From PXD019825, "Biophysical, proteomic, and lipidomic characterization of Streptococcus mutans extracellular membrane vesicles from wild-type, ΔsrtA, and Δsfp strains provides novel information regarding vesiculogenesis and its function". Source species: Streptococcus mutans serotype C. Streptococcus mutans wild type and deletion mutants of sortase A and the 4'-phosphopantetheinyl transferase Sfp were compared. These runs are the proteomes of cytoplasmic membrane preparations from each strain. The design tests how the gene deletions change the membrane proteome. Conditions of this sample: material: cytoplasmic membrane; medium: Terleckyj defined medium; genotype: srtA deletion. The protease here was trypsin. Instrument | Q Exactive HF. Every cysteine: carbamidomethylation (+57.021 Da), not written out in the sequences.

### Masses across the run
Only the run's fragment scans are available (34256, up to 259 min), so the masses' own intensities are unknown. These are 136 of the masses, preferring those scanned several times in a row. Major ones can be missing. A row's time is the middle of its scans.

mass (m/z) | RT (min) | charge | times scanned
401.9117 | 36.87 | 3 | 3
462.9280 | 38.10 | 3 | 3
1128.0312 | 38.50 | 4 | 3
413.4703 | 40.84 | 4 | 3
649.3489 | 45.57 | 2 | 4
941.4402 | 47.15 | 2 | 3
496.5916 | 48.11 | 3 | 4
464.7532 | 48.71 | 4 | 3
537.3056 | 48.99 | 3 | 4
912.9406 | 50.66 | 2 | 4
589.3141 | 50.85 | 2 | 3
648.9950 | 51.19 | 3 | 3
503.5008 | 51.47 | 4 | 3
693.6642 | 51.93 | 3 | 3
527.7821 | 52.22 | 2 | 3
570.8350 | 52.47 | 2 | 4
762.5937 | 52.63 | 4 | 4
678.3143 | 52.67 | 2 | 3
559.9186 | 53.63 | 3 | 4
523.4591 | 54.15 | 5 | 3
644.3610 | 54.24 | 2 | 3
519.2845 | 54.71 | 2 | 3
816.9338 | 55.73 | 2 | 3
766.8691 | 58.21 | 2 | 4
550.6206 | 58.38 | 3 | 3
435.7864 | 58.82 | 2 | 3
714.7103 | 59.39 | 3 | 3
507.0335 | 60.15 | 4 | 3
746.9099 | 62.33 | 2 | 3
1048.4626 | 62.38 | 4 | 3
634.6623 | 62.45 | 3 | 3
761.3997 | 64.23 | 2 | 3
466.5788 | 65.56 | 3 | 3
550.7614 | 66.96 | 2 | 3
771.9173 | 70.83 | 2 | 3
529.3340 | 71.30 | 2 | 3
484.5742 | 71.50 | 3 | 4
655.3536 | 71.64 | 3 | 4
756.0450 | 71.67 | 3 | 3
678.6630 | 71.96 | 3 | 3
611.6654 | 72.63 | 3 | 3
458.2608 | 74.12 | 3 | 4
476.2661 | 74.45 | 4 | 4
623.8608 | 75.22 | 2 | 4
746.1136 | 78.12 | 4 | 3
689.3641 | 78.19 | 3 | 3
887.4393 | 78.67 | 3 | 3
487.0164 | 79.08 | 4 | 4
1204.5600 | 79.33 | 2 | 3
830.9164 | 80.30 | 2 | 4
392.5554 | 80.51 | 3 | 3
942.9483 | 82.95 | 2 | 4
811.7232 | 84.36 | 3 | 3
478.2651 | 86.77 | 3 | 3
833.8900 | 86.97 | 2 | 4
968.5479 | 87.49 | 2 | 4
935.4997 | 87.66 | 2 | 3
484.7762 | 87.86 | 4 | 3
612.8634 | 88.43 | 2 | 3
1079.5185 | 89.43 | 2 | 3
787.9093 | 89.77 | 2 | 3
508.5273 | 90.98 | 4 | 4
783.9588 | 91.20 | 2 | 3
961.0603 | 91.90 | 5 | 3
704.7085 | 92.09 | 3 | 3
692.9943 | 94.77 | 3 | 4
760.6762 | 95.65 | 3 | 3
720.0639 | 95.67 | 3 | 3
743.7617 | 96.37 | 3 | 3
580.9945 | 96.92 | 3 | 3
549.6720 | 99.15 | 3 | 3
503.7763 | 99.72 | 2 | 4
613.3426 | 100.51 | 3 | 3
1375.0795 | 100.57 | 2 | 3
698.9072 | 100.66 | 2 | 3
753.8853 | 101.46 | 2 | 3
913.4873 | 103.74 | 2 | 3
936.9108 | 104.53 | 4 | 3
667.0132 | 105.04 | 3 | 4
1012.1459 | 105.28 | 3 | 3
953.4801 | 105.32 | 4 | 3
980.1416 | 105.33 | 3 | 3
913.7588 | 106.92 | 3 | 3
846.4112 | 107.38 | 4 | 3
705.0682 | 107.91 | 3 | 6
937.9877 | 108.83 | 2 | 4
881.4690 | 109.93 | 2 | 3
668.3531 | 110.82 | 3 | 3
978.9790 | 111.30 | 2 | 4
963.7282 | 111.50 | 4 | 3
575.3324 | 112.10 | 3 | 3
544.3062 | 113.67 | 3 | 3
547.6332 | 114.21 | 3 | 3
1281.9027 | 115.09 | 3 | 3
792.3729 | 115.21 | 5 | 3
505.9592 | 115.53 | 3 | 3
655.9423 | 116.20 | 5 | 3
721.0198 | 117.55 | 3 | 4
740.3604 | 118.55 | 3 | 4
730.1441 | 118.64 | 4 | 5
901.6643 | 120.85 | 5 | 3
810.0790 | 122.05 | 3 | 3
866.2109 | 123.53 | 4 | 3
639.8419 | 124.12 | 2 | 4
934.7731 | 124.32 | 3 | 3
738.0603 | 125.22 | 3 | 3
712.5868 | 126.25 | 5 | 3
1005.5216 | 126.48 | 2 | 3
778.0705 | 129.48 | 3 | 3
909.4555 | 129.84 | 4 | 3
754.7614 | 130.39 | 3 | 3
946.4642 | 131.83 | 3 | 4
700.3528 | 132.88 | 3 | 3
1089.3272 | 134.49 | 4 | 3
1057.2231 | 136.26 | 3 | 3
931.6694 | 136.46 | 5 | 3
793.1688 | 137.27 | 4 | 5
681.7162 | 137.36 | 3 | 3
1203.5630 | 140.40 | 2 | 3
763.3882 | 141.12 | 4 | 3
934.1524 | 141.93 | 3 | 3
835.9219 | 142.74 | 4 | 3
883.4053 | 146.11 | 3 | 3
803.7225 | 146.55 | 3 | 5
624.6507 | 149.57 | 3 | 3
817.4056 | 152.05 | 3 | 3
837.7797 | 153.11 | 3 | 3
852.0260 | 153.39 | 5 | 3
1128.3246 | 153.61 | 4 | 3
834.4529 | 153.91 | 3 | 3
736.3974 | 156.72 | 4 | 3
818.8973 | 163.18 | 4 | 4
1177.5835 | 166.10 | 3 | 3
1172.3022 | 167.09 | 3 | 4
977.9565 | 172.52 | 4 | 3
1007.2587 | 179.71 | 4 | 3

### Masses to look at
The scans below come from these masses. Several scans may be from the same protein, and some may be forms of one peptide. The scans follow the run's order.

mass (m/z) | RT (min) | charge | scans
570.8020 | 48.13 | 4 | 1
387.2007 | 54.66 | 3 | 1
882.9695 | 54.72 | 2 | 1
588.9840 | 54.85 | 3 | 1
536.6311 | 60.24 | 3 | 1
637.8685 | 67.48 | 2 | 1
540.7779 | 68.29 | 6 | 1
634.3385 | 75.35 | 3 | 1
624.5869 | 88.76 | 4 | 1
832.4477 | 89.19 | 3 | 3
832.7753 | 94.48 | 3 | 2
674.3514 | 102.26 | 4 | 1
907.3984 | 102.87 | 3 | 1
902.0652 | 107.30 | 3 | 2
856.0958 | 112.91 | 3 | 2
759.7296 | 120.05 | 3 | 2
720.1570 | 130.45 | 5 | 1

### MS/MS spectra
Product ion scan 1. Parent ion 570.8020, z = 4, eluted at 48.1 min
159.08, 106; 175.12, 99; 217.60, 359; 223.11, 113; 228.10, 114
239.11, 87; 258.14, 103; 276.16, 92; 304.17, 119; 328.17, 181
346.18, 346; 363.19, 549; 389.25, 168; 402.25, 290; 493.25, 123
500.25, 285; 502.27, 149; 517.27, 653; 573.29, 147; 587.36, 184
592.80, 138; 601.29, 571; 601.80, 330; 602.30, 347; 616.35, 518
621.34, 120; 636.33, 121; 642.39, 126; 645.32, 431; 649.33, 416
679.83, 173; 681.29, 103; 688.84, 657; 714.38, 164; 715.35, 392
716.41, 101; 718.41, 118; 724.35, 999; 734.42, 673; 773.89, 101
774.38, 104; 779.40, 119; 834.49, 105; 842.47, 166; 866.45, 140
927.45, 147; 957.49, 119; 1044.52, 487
Peptide call: LKFPTFVASSGTSDKITHSEK (prob. 0.99)
Source protein: LTA synthase family protein (IGS65_003970, A0AAX1K4I7)
Labelled peaks: y14(2+) at 724.35 | b6 at 734.42 | y13(2+) at 688.84 | y5 at 601.29 | y3 at 363.19 | y9 at 1044.52 | y12(2+) at 645.32 | y14-H2O(2+) at 715.35 | y11(2+) isotope at 602.30 | int. FPT at 346.18 | y11(2+) at 601.80 | y4 at 500.25 | b5 at 587.36 | int. FPT-H2O at 328.17 | y13-H2O(2+) at 679.83 | b3 at 389.25 | y7 at 842.47 | y6 at 714.38 | y10(2+) at 573.29 | y11-H2O(2+) at 592.80 | int. FPTF at 493.25 | y12-H2O(2+) at 636.33 | y8 at 957.49 | int. AS at 159.08 | y2-H2O at 258.14 | b6-H2O at 716.41 | y15(2+) at 773.89 | y2 at 276.16 | int. TH at 239.11

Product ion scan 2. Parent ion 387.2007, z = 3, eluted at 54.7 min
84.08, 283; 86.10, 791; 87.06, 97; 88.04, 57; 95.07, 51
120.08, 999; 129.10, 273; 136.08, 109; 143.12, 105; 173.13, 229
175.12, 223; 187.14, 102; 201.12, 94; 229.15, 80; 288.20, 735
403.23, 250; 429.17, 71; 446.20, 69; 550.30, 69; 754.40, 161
Peptide call: NYKGFFDIR (prob. 0.99)
Source protein: LTA synthase family protein (IGS65_003970, A0AAX1K4I7)
Labelled peaks: imm(F) at 120.08 | imm(L/I) at 86.10 | y2 at 288.20 | imm(K-NH3) at 84.08 | y3 at 403.23 | y1 at 175.12 | y6 at 754.40 | imm(Y) at 136.08 | a1 at 87.06 | b4-NH3 at 446.20 | y4 at 550.30 | imm(D) at 88.04

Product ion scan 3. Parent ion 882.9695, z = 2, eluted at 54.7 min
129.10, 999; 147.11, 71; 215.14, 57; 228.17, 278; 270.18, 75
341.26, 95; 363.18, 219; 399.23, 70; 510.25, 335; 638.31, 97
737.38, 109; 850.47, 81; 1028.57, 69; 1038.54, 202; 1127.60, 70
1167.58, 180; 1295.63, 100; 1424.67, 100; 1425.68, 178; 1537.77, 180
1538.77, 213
Peptide call: VKLEQESTLVQFSEK (prob. 0.99)
Source protein: Large ribosomal subunit protein bL9 (rplI, A0AAX1K1Y9)
Labelled peaks: y1-H2O at 129.10 | y4 at 510.25 | b2 at 228.17 | y3 at 363.18 | y13 isotope at 1538.77 | y9 at 1038.54 | y10 at 1167.58 | y13 at 1537.77 | y6 at 737.38 | y12 at 1424.67 | y11 at 1295.63 | y5 at 638.31 | b3 at 341.26 | y7 at 850.47 | y1 at 147.11 | b9 at 1028.57 | int. TL at 215.14

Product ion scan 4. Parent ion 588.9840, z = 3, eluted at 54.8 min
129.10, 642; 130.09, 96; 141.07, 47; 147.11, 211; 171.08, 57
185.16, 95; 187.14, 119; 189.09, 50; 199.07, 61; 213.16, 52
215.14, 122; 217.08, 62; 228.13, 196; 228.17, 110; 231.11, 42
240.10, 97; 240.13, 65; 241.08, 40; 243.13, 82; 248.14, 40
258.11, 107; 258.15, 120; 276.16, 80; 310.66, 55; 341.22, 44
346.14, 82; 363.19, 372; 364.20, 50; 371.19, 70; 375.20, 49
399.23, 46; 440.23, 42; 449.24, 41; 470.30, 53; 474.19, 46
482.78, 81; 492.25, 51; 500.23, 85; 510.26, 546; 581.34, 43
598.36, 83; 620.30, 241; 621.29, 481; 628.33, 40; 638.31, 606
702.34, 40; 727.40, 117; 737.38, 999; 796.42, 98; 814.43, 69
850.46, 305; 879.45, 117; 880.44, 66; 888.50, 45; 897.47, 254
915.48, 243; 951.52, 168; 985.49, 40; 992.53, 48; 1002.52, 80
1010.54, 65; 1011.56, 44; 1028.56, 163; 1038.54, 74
The same neutral mass as scan 3, in a different charge state and at about the same time. Shared peaks include scan 3's b9, y1, y3, y4, y5, y6, y7 and y9.
Peptide call: VKLEQESTLVQFSEK (prob. 0.99)
Source protein: Large ribosomal subunit protein bL9 (rplI, A0AAX1K1Y9)
Labelled peaks: y6 at 737.38 | y1-H2O at 129.10 | y5 at 638.31 | y4 at 510.26 | y5-NH3 at 621.29 | y3 at 363.19 | y7 at 850.46 | b8-H2O at 897.47 | b8 at 915.48 | y5-H2O at 620.30 | y1 at 147.11 | int. VQ at 228.13 | y8 at 951.52 | b9 at 1028.56 | int. TL at 215.14 | y2-H2O at 258.15 | int. TL-CO at 187.14 | b6 at 727.40 | b2 at 228.17 | int. EQ at 258.11 | b7-H2O at 796.42 | int. EQ-H2O at 240.10 | y1-NH3 at 130.09 | int. LV-CO at 185.16 | int. LEQE at 500.23 | b5 at 598.36 | int. LE at 243.13 | y9 at 1038.54 | b7 at 814.43 | b9-H2O at 1010.54 | int. ES at 217.08 | int. ES-H2O at 199.07 | int. ST-H2O at 171.08 | y5-H2O(2+) at 310.66 | b4 at 470.30 | int. LV at 213.16 | int. ST at 189.09 | int. VQF at 375.20 | int. LVQ at 341.22 | b8-H2O(2+) at 449.24

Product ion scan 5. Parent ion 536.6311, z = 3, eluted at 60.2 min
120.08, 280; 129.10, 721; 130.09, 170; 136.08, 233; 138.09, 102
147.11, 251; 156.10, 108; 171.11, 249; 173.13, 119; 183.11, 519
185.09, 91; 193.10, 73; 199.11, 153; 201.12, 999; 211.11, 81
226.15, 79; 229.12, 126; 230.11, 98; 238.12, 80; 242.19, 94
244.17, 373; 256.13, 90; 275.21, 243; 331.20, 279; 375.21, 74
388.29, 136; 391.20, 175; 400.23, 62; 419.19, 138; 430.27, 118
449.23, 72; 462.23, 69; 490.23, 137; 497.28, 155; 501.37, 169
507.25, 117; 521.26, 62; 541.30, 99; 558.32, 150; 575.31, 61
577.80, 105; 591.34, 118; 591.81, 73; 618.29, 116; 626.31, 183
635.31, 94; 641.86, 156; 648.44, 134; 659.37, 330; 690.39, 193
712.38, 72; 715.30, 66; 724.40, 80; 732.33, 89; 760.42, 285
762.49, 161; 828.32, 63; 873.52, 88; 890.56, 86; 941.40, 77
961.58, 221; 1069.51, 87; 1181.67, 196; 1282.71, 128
Peptide call: EVPTGYAQNFLIKK (prob. 0.99)
Source protein: Large ribosomal subunit protein bL9 (rplI, A0AAX1K1Y9)
Labelled peaks: a2 at 201.12 | y1-H2O at 129.10 | imm(F) at 120.08 | y1 at 147.11 | y2 at 275.21 | imm(Y) at 136.08 | y8 at 961.58 | y10 at 1181.67 | y12(2+) at 690.39 | y1-NH3 at 130.09 | y4 at 501.37 | y6 at 762.49 | y11(2+) at 641.86 | int. PTGY at 419.19 | int. PTGYA at 490.23 | y3 at 388.29 | y5 at 648.44 | y11 at 1282.71 | b2 at 229.12 | y10(2+) at 591.34 | int. PTGYAQ at 618.29 | int. PTG at 256.13 | y7-NH3 at 873.52 | b2-H2O at 211.11 | int. PTG-H2O at 238.12
Probable co-eluting peptide: KLDFAHANDGISLTTQVSPK (4+, m/z 536.28): b2 at 242.19 | y2 at 244.17 | y3 at 331.20 | y4 at 430.27 | y5 at 558.32 | b5 at 575.31 | y6 at 659.37 | b6 at 712.38 | y7 at 760.42 | b10 at 1069.51

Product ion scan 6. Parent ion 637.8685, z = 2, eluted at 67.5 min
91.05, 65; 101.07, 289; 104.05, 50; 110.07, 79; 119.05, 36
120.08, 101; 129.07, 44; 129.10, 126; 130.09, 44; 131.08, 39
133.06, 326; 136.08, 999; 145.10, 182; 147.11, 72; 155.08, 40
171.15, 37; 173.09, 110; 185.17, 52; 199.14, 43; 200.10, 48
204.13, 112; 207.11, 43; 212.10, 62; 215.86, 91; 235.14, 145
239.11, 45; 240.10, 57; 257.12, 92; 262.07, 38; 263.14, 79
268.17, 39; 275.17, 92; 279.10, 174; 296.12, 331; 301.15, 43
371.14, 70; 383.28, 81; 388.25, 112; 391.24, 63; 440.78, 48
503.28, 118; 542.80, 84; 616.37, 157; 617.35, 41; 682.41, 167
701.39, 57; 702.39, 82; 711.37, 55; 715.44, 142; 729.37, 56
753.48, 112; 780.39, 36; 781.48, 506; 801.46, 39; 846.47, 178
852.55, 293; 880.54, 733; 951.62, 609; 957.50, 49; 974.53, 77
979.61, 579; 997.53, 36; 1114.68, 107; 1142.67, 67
Peptide call: LLRPAMVVVYN (prob. 0.99)
Source protein: Protein GrpE (grpE, O06941)
Labelled peaks: imm(Y) at 136.08 | b8 at 880.54 | a9 at 951.62 | b9 at 979.61 | b7 at 781.48 | y2 at 296.12 | y1 at 133.06 | a8 at 852.55 | y2-NH3 at 279.10 | b6 at 682.41 | int. VY-CO at 235.14 | a7 at 753.48 | a10 at 1114.68 | b3 at 383.28 | int. VY at 263.14 | b10 at 1142.67 | b7(2+) at 391.24 | imm(M) at 104.05 | b8(2+) at 440.78 | int. VV at 199.14 | int. VV-CO at 171.15

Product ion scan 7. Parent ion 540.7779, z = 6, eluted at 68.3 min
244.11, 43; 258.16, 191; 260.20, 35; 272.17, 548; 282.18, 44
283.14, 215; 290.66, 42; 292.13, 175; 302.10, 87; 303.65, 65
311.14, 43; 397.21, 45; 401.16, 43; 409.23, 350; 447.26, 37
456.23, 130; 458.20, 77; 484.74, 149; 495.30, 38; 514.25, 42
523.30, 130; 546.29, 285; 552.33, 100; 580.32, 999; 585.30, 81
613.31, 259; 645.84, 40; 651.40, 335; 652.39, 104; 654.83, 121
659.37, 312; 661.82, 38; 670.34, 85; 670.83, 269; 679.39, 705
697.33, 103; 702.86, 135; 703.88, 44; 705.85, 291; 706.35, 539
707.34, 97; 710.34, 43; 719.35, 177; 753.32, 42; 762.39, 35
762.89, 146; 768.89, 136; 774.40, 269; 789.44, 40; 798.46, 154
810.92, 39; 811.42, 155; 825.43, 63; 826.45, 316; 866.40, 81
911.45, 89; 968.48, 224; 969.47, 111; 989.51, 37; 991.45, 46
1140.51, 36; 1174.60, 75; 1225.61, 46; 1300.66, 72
Peptide call: unknown

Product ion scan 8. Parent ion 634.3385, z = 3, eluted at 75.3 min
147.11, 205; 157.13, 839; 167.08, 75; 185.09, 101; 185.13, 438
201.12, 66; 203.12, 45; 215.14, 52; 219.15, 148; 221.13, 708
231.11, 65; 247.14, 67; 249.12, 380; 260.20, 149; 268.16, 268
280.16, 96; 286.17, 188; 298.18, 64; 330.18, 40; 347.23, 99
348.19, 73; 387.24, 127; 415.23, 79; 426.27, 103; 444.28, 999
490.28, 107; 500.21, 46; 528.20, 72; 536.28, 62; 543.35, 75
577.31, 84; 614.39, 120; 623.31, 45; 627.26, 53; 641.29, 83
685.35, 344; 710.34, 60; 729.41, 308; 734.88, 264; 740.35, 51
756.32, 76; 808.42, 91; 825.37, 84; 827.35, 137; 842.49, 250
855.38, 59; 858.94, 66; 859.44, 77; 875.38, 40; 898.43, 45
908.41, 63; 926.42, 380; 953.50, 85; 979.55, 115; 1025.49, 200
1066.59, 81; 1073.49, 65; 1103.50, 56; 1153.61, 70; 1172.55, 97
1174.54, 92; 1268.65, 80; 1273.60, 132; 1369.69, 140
Peptide call: ALTFVTDSSHIDAVPSIK (prob. 0.99)
Source protein: Ribonucleoside-diphosphate reductase (SMU_668c, Q8DV42)
Labelled peaks: y4 at 444.28 | a2 at 157.13 | int. TF-CO at 221.13 | b2 at 185.13 | int. TF at 249.12 | y13(2+) at 685.35 | y7 at 729.41 | b3-H2O at 268.16 | y14(2+) at 734.88 | y8 at 842.49 | y1 at 147.11 | b3 at 286.17 | y2 at 260.20 | int. FV-CO at 219.15 | y13 at 1369.69 | y6 at 614.39 | y9 at 979.55 | y9(2+) at 490.28 | y4-H2O at 426.27 | int. PS at 185.09 | y3 at 347.23 | int. PSI-H2O at 280.16 | y15(2+) at 808.42 | y11(2+) at 577.31 | y10 at 1066.59 | y12 at 1268.65 | b4-H2O at 415.23 | y16(2+) isotope at 859.44 | y5 at 543.35 | int. PS-H2O at 167.08 | int. TFV at 348.19 | y11 at 1153.61 | int. FV at 247.14 | y16(2+) at 858.94 | int. VT at 201.12 | int. TF-H2O at 231.11 | int. PSI at 298.18 | int. LT at 215.14 | int. TFV-H2O at 330.18

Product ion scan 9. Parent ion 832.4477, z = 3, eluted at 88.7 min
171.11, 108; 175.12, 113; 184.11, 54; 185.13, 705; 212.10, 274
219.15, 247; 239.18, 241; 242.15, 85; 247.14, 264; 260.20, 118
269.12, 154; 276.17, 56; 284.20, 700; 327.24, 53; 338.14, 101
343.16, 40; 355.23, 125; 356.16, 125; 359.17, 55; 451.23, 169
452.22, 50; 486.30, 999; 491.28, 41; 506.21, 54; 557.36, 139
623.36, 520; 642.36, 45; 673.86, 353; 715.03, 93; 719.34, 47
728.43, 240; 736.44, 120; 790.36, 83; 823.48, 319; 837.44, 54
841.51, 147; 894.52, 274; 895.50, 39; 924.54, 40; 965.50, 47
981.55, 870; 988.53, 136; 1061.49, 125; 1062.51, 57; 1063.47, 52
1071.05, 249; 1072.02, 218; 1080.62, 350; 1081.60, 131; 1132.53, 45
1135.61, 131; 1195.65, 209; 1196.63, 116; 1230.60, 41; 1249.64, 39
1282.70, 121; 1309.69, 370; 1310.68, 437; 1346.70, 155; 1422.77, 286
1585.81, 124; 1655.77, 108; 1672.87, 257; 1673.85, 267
Peptide call: LAVAPNGSISYINDVSASIHPITR (prob. 0.99)
Source protein: Ribonucleoside-diphosphate reductase (SMU_668c, Q8DV42)
Labelled peaks: y4 at 486.30 | y9 at 981.55 | b2 at 185.13 | b3 at 284.20 | y12 isotope at 1310.68 | y12 at 1309.69 | y10 at 1080.62 | y13 at 1422.77 | int. PN at 212.10 | y8 at 894.52 | b17 at 1672.87 | y20(2+) at 1071.05 | y11 at 1195.65 | int. PNG at 269.12 | b4 at 355.23 | int. PNGS at 356.16 | y6 at 736.44 | y1 at 175.12 | int. AV at 171.11 | int. AVA at 242.15 | y2 at 276.17 | int. PN-CO at 184.11 | a4 at 327.24 | y18(2+) at 965.50 | y9(2+) at 491.28 | int. IND at 343.16

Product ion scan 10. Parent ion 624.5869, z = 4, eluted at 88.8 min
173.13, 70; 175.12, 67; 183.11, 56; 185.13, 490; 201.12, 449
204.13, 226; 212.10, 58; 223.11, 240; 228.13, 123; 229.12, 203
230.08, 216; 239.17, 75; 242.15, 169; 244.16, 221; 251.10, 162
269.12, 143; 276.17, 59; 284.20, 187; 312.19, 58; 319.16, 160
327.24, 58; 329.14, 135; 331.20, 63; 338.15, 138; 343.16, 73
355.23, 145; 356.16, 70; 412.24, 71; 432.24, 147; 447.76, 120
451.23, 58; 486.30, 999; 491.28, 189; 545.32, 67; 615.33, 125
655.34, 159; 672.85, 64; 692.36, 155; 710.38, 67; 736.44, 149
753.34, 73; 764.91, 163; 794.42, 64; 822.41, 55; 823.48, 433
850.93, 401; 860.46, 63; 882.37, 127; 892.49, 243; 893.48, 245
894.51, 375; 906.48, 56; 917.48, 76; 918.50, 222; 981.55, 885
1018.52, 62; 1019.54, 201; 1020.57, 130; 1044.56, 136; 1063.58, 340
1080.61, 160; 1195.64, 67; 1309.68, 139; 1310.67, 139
Same neutral mass as scan 9, at another charge and at about the same time. The peaks in common include that scan's y4, y6, y8, y9, y9(2+), y10, y11 and y12.
Peptide call: LAVAPNGSISYINDVSASIHPITR (prob. 0.99)
Source protein: Ribonucleoside-diphosphate reductase (SMU_668c, Q8DV42)
Labelled peaks: y4 at 486.30 | y9 at 981.55 | b2 at 185.13 | int. SI at 201.12 | b9 at 823.48 | y8 at 894.51 | y10-NH3 at 1063.58 | y16(2+) at 893.48 | b10-H2O at 892.49 | int. SY-CO at 223.11 | int. ND at 230.08 | y9(2+) at 491.28 | b3 at 284.20 | int. AVA at 242.15 | int. SY at 251.10 | y10 at 1080.61 | y12(2+) at 655.34 | b8-H2O at 692.36 | y6 at 736.44 | b4 at 355.23 | int. PNG at 269.12 | y12 at 1309.68 | int. NDV at 329.14 | int. IN at 228.13 | y8(2+) at 447.76 | int. IND at 343.16 | y7(2+) at 412.24 | int. SI-CO at 173.13 | int. PNGS at 356.16 | y11 at 1195.64 | y1 at 175.12 | b8 at 710.38 | y2 at 276.17 | y5(2+) at 312.19 | int. PN at 212.10 | a4 at 327.24 | int. SI-H2O at 183.11

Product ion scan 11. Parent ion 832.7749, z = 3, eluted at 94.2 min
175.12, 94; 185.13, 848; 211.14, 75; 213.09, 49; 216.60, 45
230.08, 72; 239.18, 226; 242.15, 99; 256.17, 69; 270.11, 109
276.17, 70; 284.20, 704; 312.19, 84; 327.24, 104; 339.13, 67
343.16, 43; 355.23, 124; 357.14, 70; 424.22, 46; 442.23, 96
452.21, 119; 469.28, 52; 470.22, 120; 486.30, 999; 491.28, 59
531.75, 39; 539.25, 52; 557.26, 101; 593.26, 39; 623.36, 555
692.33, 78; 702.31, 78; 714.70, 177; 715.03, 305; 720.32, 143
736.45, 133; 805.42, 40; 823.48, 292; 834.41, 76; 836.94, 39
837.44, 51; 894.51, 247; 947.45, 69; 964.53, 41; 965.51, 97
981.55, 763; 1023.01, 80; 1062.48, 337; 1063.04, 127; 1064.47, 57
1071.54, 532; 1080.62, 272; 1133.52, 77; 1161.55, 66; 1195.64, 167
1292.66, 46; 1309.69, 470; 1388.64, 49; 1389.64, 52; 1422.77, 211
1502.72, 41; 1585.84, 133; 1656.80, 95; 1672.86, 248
Relative to scan 9, the neutral mass is about 0.98 Da heavier. Shared peaks include that scan's y8, y9, y9(2+), y10, y11, y12, y13 and y18(2+). Shifted by that mass, divided by the ion's charge: that scan's y20(2+) to 1071.54.
Peptide call: LAVAPN[Deamidated]GSISYINDVSASIHPITR (prob. 0.98)
Source protein: Ribonucleoside-diphosphate reductase (SMU_668c, Q8DV42)
Labelled peaks: y4 at 486.30 | b2 at 185.13 | y9 at 981.55 | b3 at 284.20 | y5 at 623.36 | y20(2+) at 1071.54 | y12 at 1309.69 | y7 at 823.48 | y10 at 1080.62 | y15 at 1672.86 | y8 at 894.51 | y13 at 1422.77 | y11 at 1195.64 | y6 at 736.45 | y14 at 1585.84 | y20-NH3(2+) at 1063.04 | b4 at 355.23 | int. PN[Deamidated]GSI at 470.22 | int. PN[Deamidated]G at 270.11 | a4 at 327.24 | int. PN[Deamidated]GSIS at 557.26 | int. AVA at 242.15 | y18(2+) at 965.51 | int. INDV at 442.23 | b17-NH3 at 1656.80 | y1 at 175.12 | y5(2+) at 312.19 | y19(2+) at 1023.01 | int. PI at 211.14 | int. ND at 230.08 | int. PN[Deamidated]GS at 357.14 | y2 at 276.17 | y9(2+) at 491.28 | y4-NH3 at 469.28 | y15(2+) isotope at 837.44 | int. PN[Deamidated] at 213.09 | y12-NH3 at 1292.66 | int. IND at 343.16 | y15(2+) at 836.94

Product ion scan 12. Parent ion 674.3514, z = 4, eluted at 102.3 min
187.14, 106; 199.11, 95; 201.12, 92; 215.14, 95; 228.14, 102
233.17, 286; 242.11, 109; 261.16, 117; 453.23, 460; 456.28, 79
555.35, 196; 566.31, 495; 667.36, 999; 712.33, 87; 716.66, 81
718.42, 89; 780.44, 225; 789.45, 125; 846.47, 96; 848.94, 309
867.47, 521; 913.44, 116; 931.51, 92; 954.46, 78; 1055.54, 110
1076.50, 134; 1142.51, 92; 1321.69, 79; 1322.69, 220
Peptide call: KVIDVYAAATQHVDQGMSLTLFMR (prob. 0.90)
Source protein: Ribonucleoside-diphosphate reductase (SMU_668c, Q8DV42)
Labelled peaks: y5 at 667.36 | y7 at 867.47 | y4 at 566.31 | y3 at 453.23 | b16(2+) at 848.94 | int. LF-CO at 233.17 | y6 at 780.44 | b5 at 555.35 | b7 at 789.45 | int. LF at 261.16 | y9 at 1055.54 | int. LT-CO at 187.14 | int. LT at 215.14 | int. SL at 201.12 | b6 at 718.42 | b4 at 456.28

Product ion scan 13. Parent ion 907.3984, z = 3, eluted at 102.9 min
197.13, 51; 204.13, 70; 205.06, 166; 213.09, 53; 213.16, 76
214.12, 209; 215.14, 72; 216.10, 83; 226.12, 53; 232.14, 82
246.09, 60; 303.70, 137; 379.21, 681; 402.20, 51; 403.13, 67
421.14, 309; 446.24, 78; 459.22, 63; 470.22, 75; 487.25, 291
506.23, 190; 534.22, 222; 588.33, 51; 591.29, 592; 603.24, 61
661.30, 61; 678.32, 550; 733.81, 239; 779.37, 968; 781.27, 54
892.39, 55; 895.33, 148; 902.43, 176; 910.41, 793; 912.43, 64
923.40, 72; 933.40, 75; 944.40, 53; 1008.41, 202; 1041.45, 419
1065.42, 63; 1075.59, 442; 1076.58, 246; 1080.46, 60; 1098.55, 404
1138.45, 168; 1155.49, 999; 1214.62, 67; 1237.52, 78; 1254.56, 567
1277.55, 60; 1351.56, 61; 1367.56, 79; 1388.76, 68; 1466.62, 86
Peptide call: M[Oxidation]GTDISCNLGSTNVVNMMTSPDFGR (prob. 0.99)
Source protein: Ribonucleoside-diphosphate reductase (SMU_668c, Q8DV42)
Labelled peaks: y10 at 1155.49 | y7 at 779.37 | y8 at 910.41 | y3 at 379.21 | y5 at 591.29 | y11 at 1254.56 | y6 at 678.32 | y9 at 1041.45 | b4 at 421.14 | b5 at 534.22 | int. NV at 214.12 | b9 at 1008.41 | a5 at 506.23 | y10-NH3 at 1138.45 | b2 at 205.06 | b8 at 895.33 | b14 at 1466.62 | int. TN at 216.10 | y2 at 232.14 | b13 at 1367.56 | y11-NH3 at 1237.52 | b5-CH4SO at 470.22 | b4-H2O at 403.13 | b10 at 1065.42 | b6-H2O at 603.24 | int. NM at 246.09 | y8-H2O at 892.39 | int. PD at 213.09 | int. STNV at 402.20

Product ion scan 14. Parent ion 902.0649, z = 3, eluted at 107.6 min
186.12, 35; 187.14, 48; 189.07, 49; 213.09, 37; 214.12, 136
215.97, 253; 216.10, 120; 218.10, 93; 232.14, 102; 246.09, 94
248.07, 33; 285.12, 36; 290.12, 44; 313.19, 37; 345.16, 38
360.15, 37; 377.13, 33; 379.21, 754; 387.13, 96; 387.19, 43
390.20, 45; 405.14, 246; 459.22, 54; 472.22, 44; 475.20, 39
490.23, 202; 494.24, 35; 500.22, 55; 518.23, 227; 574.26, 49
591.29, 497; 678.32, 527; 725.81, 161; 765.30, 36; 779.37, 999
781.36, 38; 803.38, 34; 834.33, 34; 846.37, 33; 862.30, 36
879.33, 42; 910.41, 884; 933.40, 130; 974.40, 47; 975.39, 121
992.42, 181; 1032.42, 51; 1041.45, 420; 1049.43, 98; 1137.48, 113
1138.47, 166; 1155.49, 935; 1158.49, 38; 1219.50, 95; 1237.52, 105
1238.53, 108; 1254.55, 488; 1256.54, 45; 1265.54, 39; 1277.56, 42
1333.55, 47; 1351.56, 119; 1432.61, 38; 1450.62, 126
Compared with scan 13, the neutral mass is about 16.00 Da lighter. Shared peaks include scan 13's y3, y5, y6, y7, y8, y9, y10 and y11. Shifted by that mass: that scan's b2 to 189.07, b4 to 405.14, b5 to 518.23, b8 to 879.33, b9 to 992.42.
Peptide call: MGTDISCNLGSTNVVNMMTSPDFGR (prob. 0.99)
Source protein: Ribonucleoside-diphosphate reductase (SMU_668c, Q8DV42)
Labelled peaks: y7 at 779.37 | y10 at 1155.49 | y8 at 910.41 | y3 at 379.21 | y6 at 678.32 | y5 at 591.29 | y11 at 1254.55 | y9 at 1041.45 | b4 at 405.14 | b5 at 518.23 | a5 at 490.23 | b9 at 992.42 | y10-NH3 at 1138.47 | y13-NH3(2+) at 725.81 | int. NV at 214.12 | b14 at 1450.62 | b9-NH3 at 975.39 | int. TN at 216.10 | b13 at 1351.56 | y10-H2O at 1137.48 | b12 isotope at 1238.53 | b12 at 1237.52 | y2 at 232.14 | b10 at 1049.43 | b4-H2O at 387.13 | b12-H2O at 1219.50 | int. NM at 246.09 | int. NM-CO at 218.10 | b5-H2O at 500.22 | b10-NH3 at 1032.42 | b2 at 189.07 | y5-NH3 at 574.26 | b9-H2O at 974.40 | b13-H2O at 1333.55 | b3 at 290.12 | int. GTDI at 387.19 | b8 at 879.33 | int. ISCN at 475.20 | int. VNM at 345.16 | b14-H2O at 1432.61 | int. GSTN at 360.15 | int. NVV at 313.19 | int. PD at 213.09 | b8-NH3 at 862.30 | b7 at 765.30 | y4 at 494.24 | int. NV-CO at 186.12 | int. NMM at 377.13 | int. SC at 248.07

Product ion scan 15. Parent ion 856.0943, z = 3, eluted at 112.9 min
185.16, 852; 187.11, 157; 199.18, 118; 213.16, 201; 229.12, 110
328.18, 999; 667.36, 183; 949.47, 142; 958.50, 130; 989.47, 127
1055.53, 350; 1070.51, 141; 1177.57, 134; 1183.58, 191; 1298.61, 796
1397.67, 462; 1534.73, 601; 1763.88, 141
Peptide call: VIDVYAAATQHVDQGMSLTLFMR (prob. 0.90)
Source protein: Ribonucleoside-diphosphate reductase (SMU_668c, Q8DV42)
Labelled peaks: b3 at 328.18 | a2 at 185.16 | y11 at 1298.61 | y13 at 1534.73 | y12 at 1397.67 | y9 at 1055.53 | b2 at 213.16 | y10 at 1183.58 | y5 at 667.36 | y19(2+) at 1070.51 | y15 at 1763.88 | y21(2+) at 1177.57 | int. ID at 229.12

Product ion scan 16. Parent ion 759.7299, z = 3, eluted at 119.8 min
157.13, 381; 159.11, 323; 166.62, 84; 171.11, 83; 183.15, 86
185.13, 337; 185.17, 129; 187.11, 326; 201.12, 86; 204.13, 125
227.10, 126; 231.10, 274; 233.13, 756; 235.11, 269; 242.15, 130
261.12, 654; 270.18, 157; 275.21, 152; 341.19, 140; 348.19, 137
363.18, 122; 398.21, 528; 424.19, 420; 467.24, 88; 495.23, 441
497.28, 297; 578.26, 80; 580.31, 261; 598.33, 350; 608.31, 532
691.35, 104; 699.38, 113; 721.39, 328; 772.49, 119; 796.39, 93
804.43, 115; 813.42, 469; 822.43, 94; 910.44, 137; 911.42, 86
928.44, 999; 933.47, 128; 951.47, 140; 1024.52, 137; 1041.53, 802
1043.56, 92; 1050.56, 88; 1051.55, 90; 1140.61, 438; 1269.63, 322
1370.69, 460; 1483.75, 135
Peptide call: VSPYYALLTEVLDNTTVGHGK (prob. 0.99)
Source protein: LTA synthase family protein (IGS65_003970, A0AAX1K4I7)
Labelled peaks: y9 at 928.44 | y10 at 1041.53 | int. PY-CO at 233.13 | int. PY at 261.12 | int. PYYAL at 608.31 | y4 at 398.21 | y8 at 813.42 | y13 at 1370.69 | int. PYYA at 495.23 | y11 at 1140.61 | int. PYY at 424.19 | int. AL-CO at 157.13 | y6 at 598.33 | int. AL at 185.13 | int. PYYALL at 721.39 | b2 at 187.11 | a2 at 159.11 | y12 at 1269.63 | y5 at 497.28 | int. TE at 231.10 | int. YA at 235.11 | y6-H2O at 580.31 | y3 at 341.19 | int. YAL at 348.19 | y9-H2O at 910.44 | y2 at 204.13 | y7 at 699.38 | y8-NH3 at 796.39 | int. TV at 201.12 | y9-NH3 at 911.42

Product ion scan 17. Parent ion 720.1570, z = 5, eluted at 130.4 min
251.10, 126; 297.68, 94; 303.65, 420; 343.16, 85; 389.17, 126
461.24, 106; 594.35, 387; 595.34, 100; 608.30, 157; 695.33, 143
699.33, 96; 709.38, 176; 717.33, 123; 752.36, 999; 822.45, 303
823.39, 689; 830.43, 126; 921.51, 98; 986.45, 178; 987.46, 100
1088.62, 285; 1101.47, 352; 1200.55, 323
Peptide call: no confident match

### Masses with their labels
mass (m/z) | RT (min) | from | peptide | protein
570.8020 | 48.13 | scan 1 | LKFPTFVASSGTSDKITHSEK | LTA synthase family protein (A0AAX1K4I7)
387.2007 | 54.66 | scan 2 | NYKGFFDIR | LTA synthase family protein (A0AAX1K4I7)
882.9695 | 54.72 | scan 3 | VKLEQESTLVQFSEK | rplI
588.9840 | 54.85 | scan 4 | VKLEQESTLVQFSEK | rplI
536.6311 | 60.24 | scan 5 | EVPTGYAQNFLIKK | rplI
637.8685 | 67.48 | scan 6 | LLRPAMVVVYN | grpE
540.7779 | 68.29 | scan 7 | unknown | -
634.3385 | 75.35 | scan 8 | ALTFVTDSSHIDAVPSIK | Ribonucleoside-diphosphate reductase (Q8DV42)
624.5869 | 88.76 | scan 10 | LAVAPNGSISYINDVSASIHPITR | Ribonucleoside-diphosphate reductase (Q8DV42)
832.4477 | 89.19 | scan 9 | LAVAPNGSISYINDVSASIHPITR | Ribonucleoside-diphosphate reductase (Q8DV42)
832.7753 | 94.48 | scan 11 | LAVAPN[Deamidated]GSISYINDVSASIHPITR | Ribonucleoside-diphosphate reductase (Q8DV42)
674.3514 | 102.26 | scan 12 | KVIDVYAAATQHVDQGMSLTLFMR | Ribonucleoside-diphosphate reductase (Q8DV42)
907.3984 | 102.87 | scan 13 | M[Oxidation]GTDISCNLGSTNVVNMMTSPDFGR | Ribonucleoside-diphosphate reductase (Q8DV42)
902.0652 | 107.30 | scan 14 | MGTDISCNLGSTNVVNMMTSPDFGR | Ribonucleoside-diphosphate reductase (Q8DV42)
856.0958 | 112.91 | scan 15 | VIDVYAAATQHVDQGMSLTLFMR | Ribonucleoside-diphosphate reductase (Q8DV42)
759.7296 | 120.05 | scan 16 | VSPYYALLTEVLDNTTVGHGK | LTA synthase family protein (A0AAX1K4I7)
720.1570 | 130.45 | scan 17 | unknown | -

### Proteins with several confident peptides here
- Scans 1, 2 and 16: 3 peptides of LTA synthase family protein (IGS65_003970, A0AAX1K4I7). These scans cover residues 619-639, 790-810 and 838-846 of its 846 residues.
- Scans 3, 4 and 5: 2 peptides of Large ribosomal subunit protein bL9 (rplI, A0AAX1K1Y9). These scans cover residues 20-33 and 70-84 of its 150 residues.
- Scans 8, 9, 10, 11, 12, 13, 14 and 15: 5 peptides of Ribonucleoside-diphosphate reductase (SMU_668c, Q8DV42). These scans cover residues 403-427, 435-452, 576-599 and 637-660 of its 719 residues.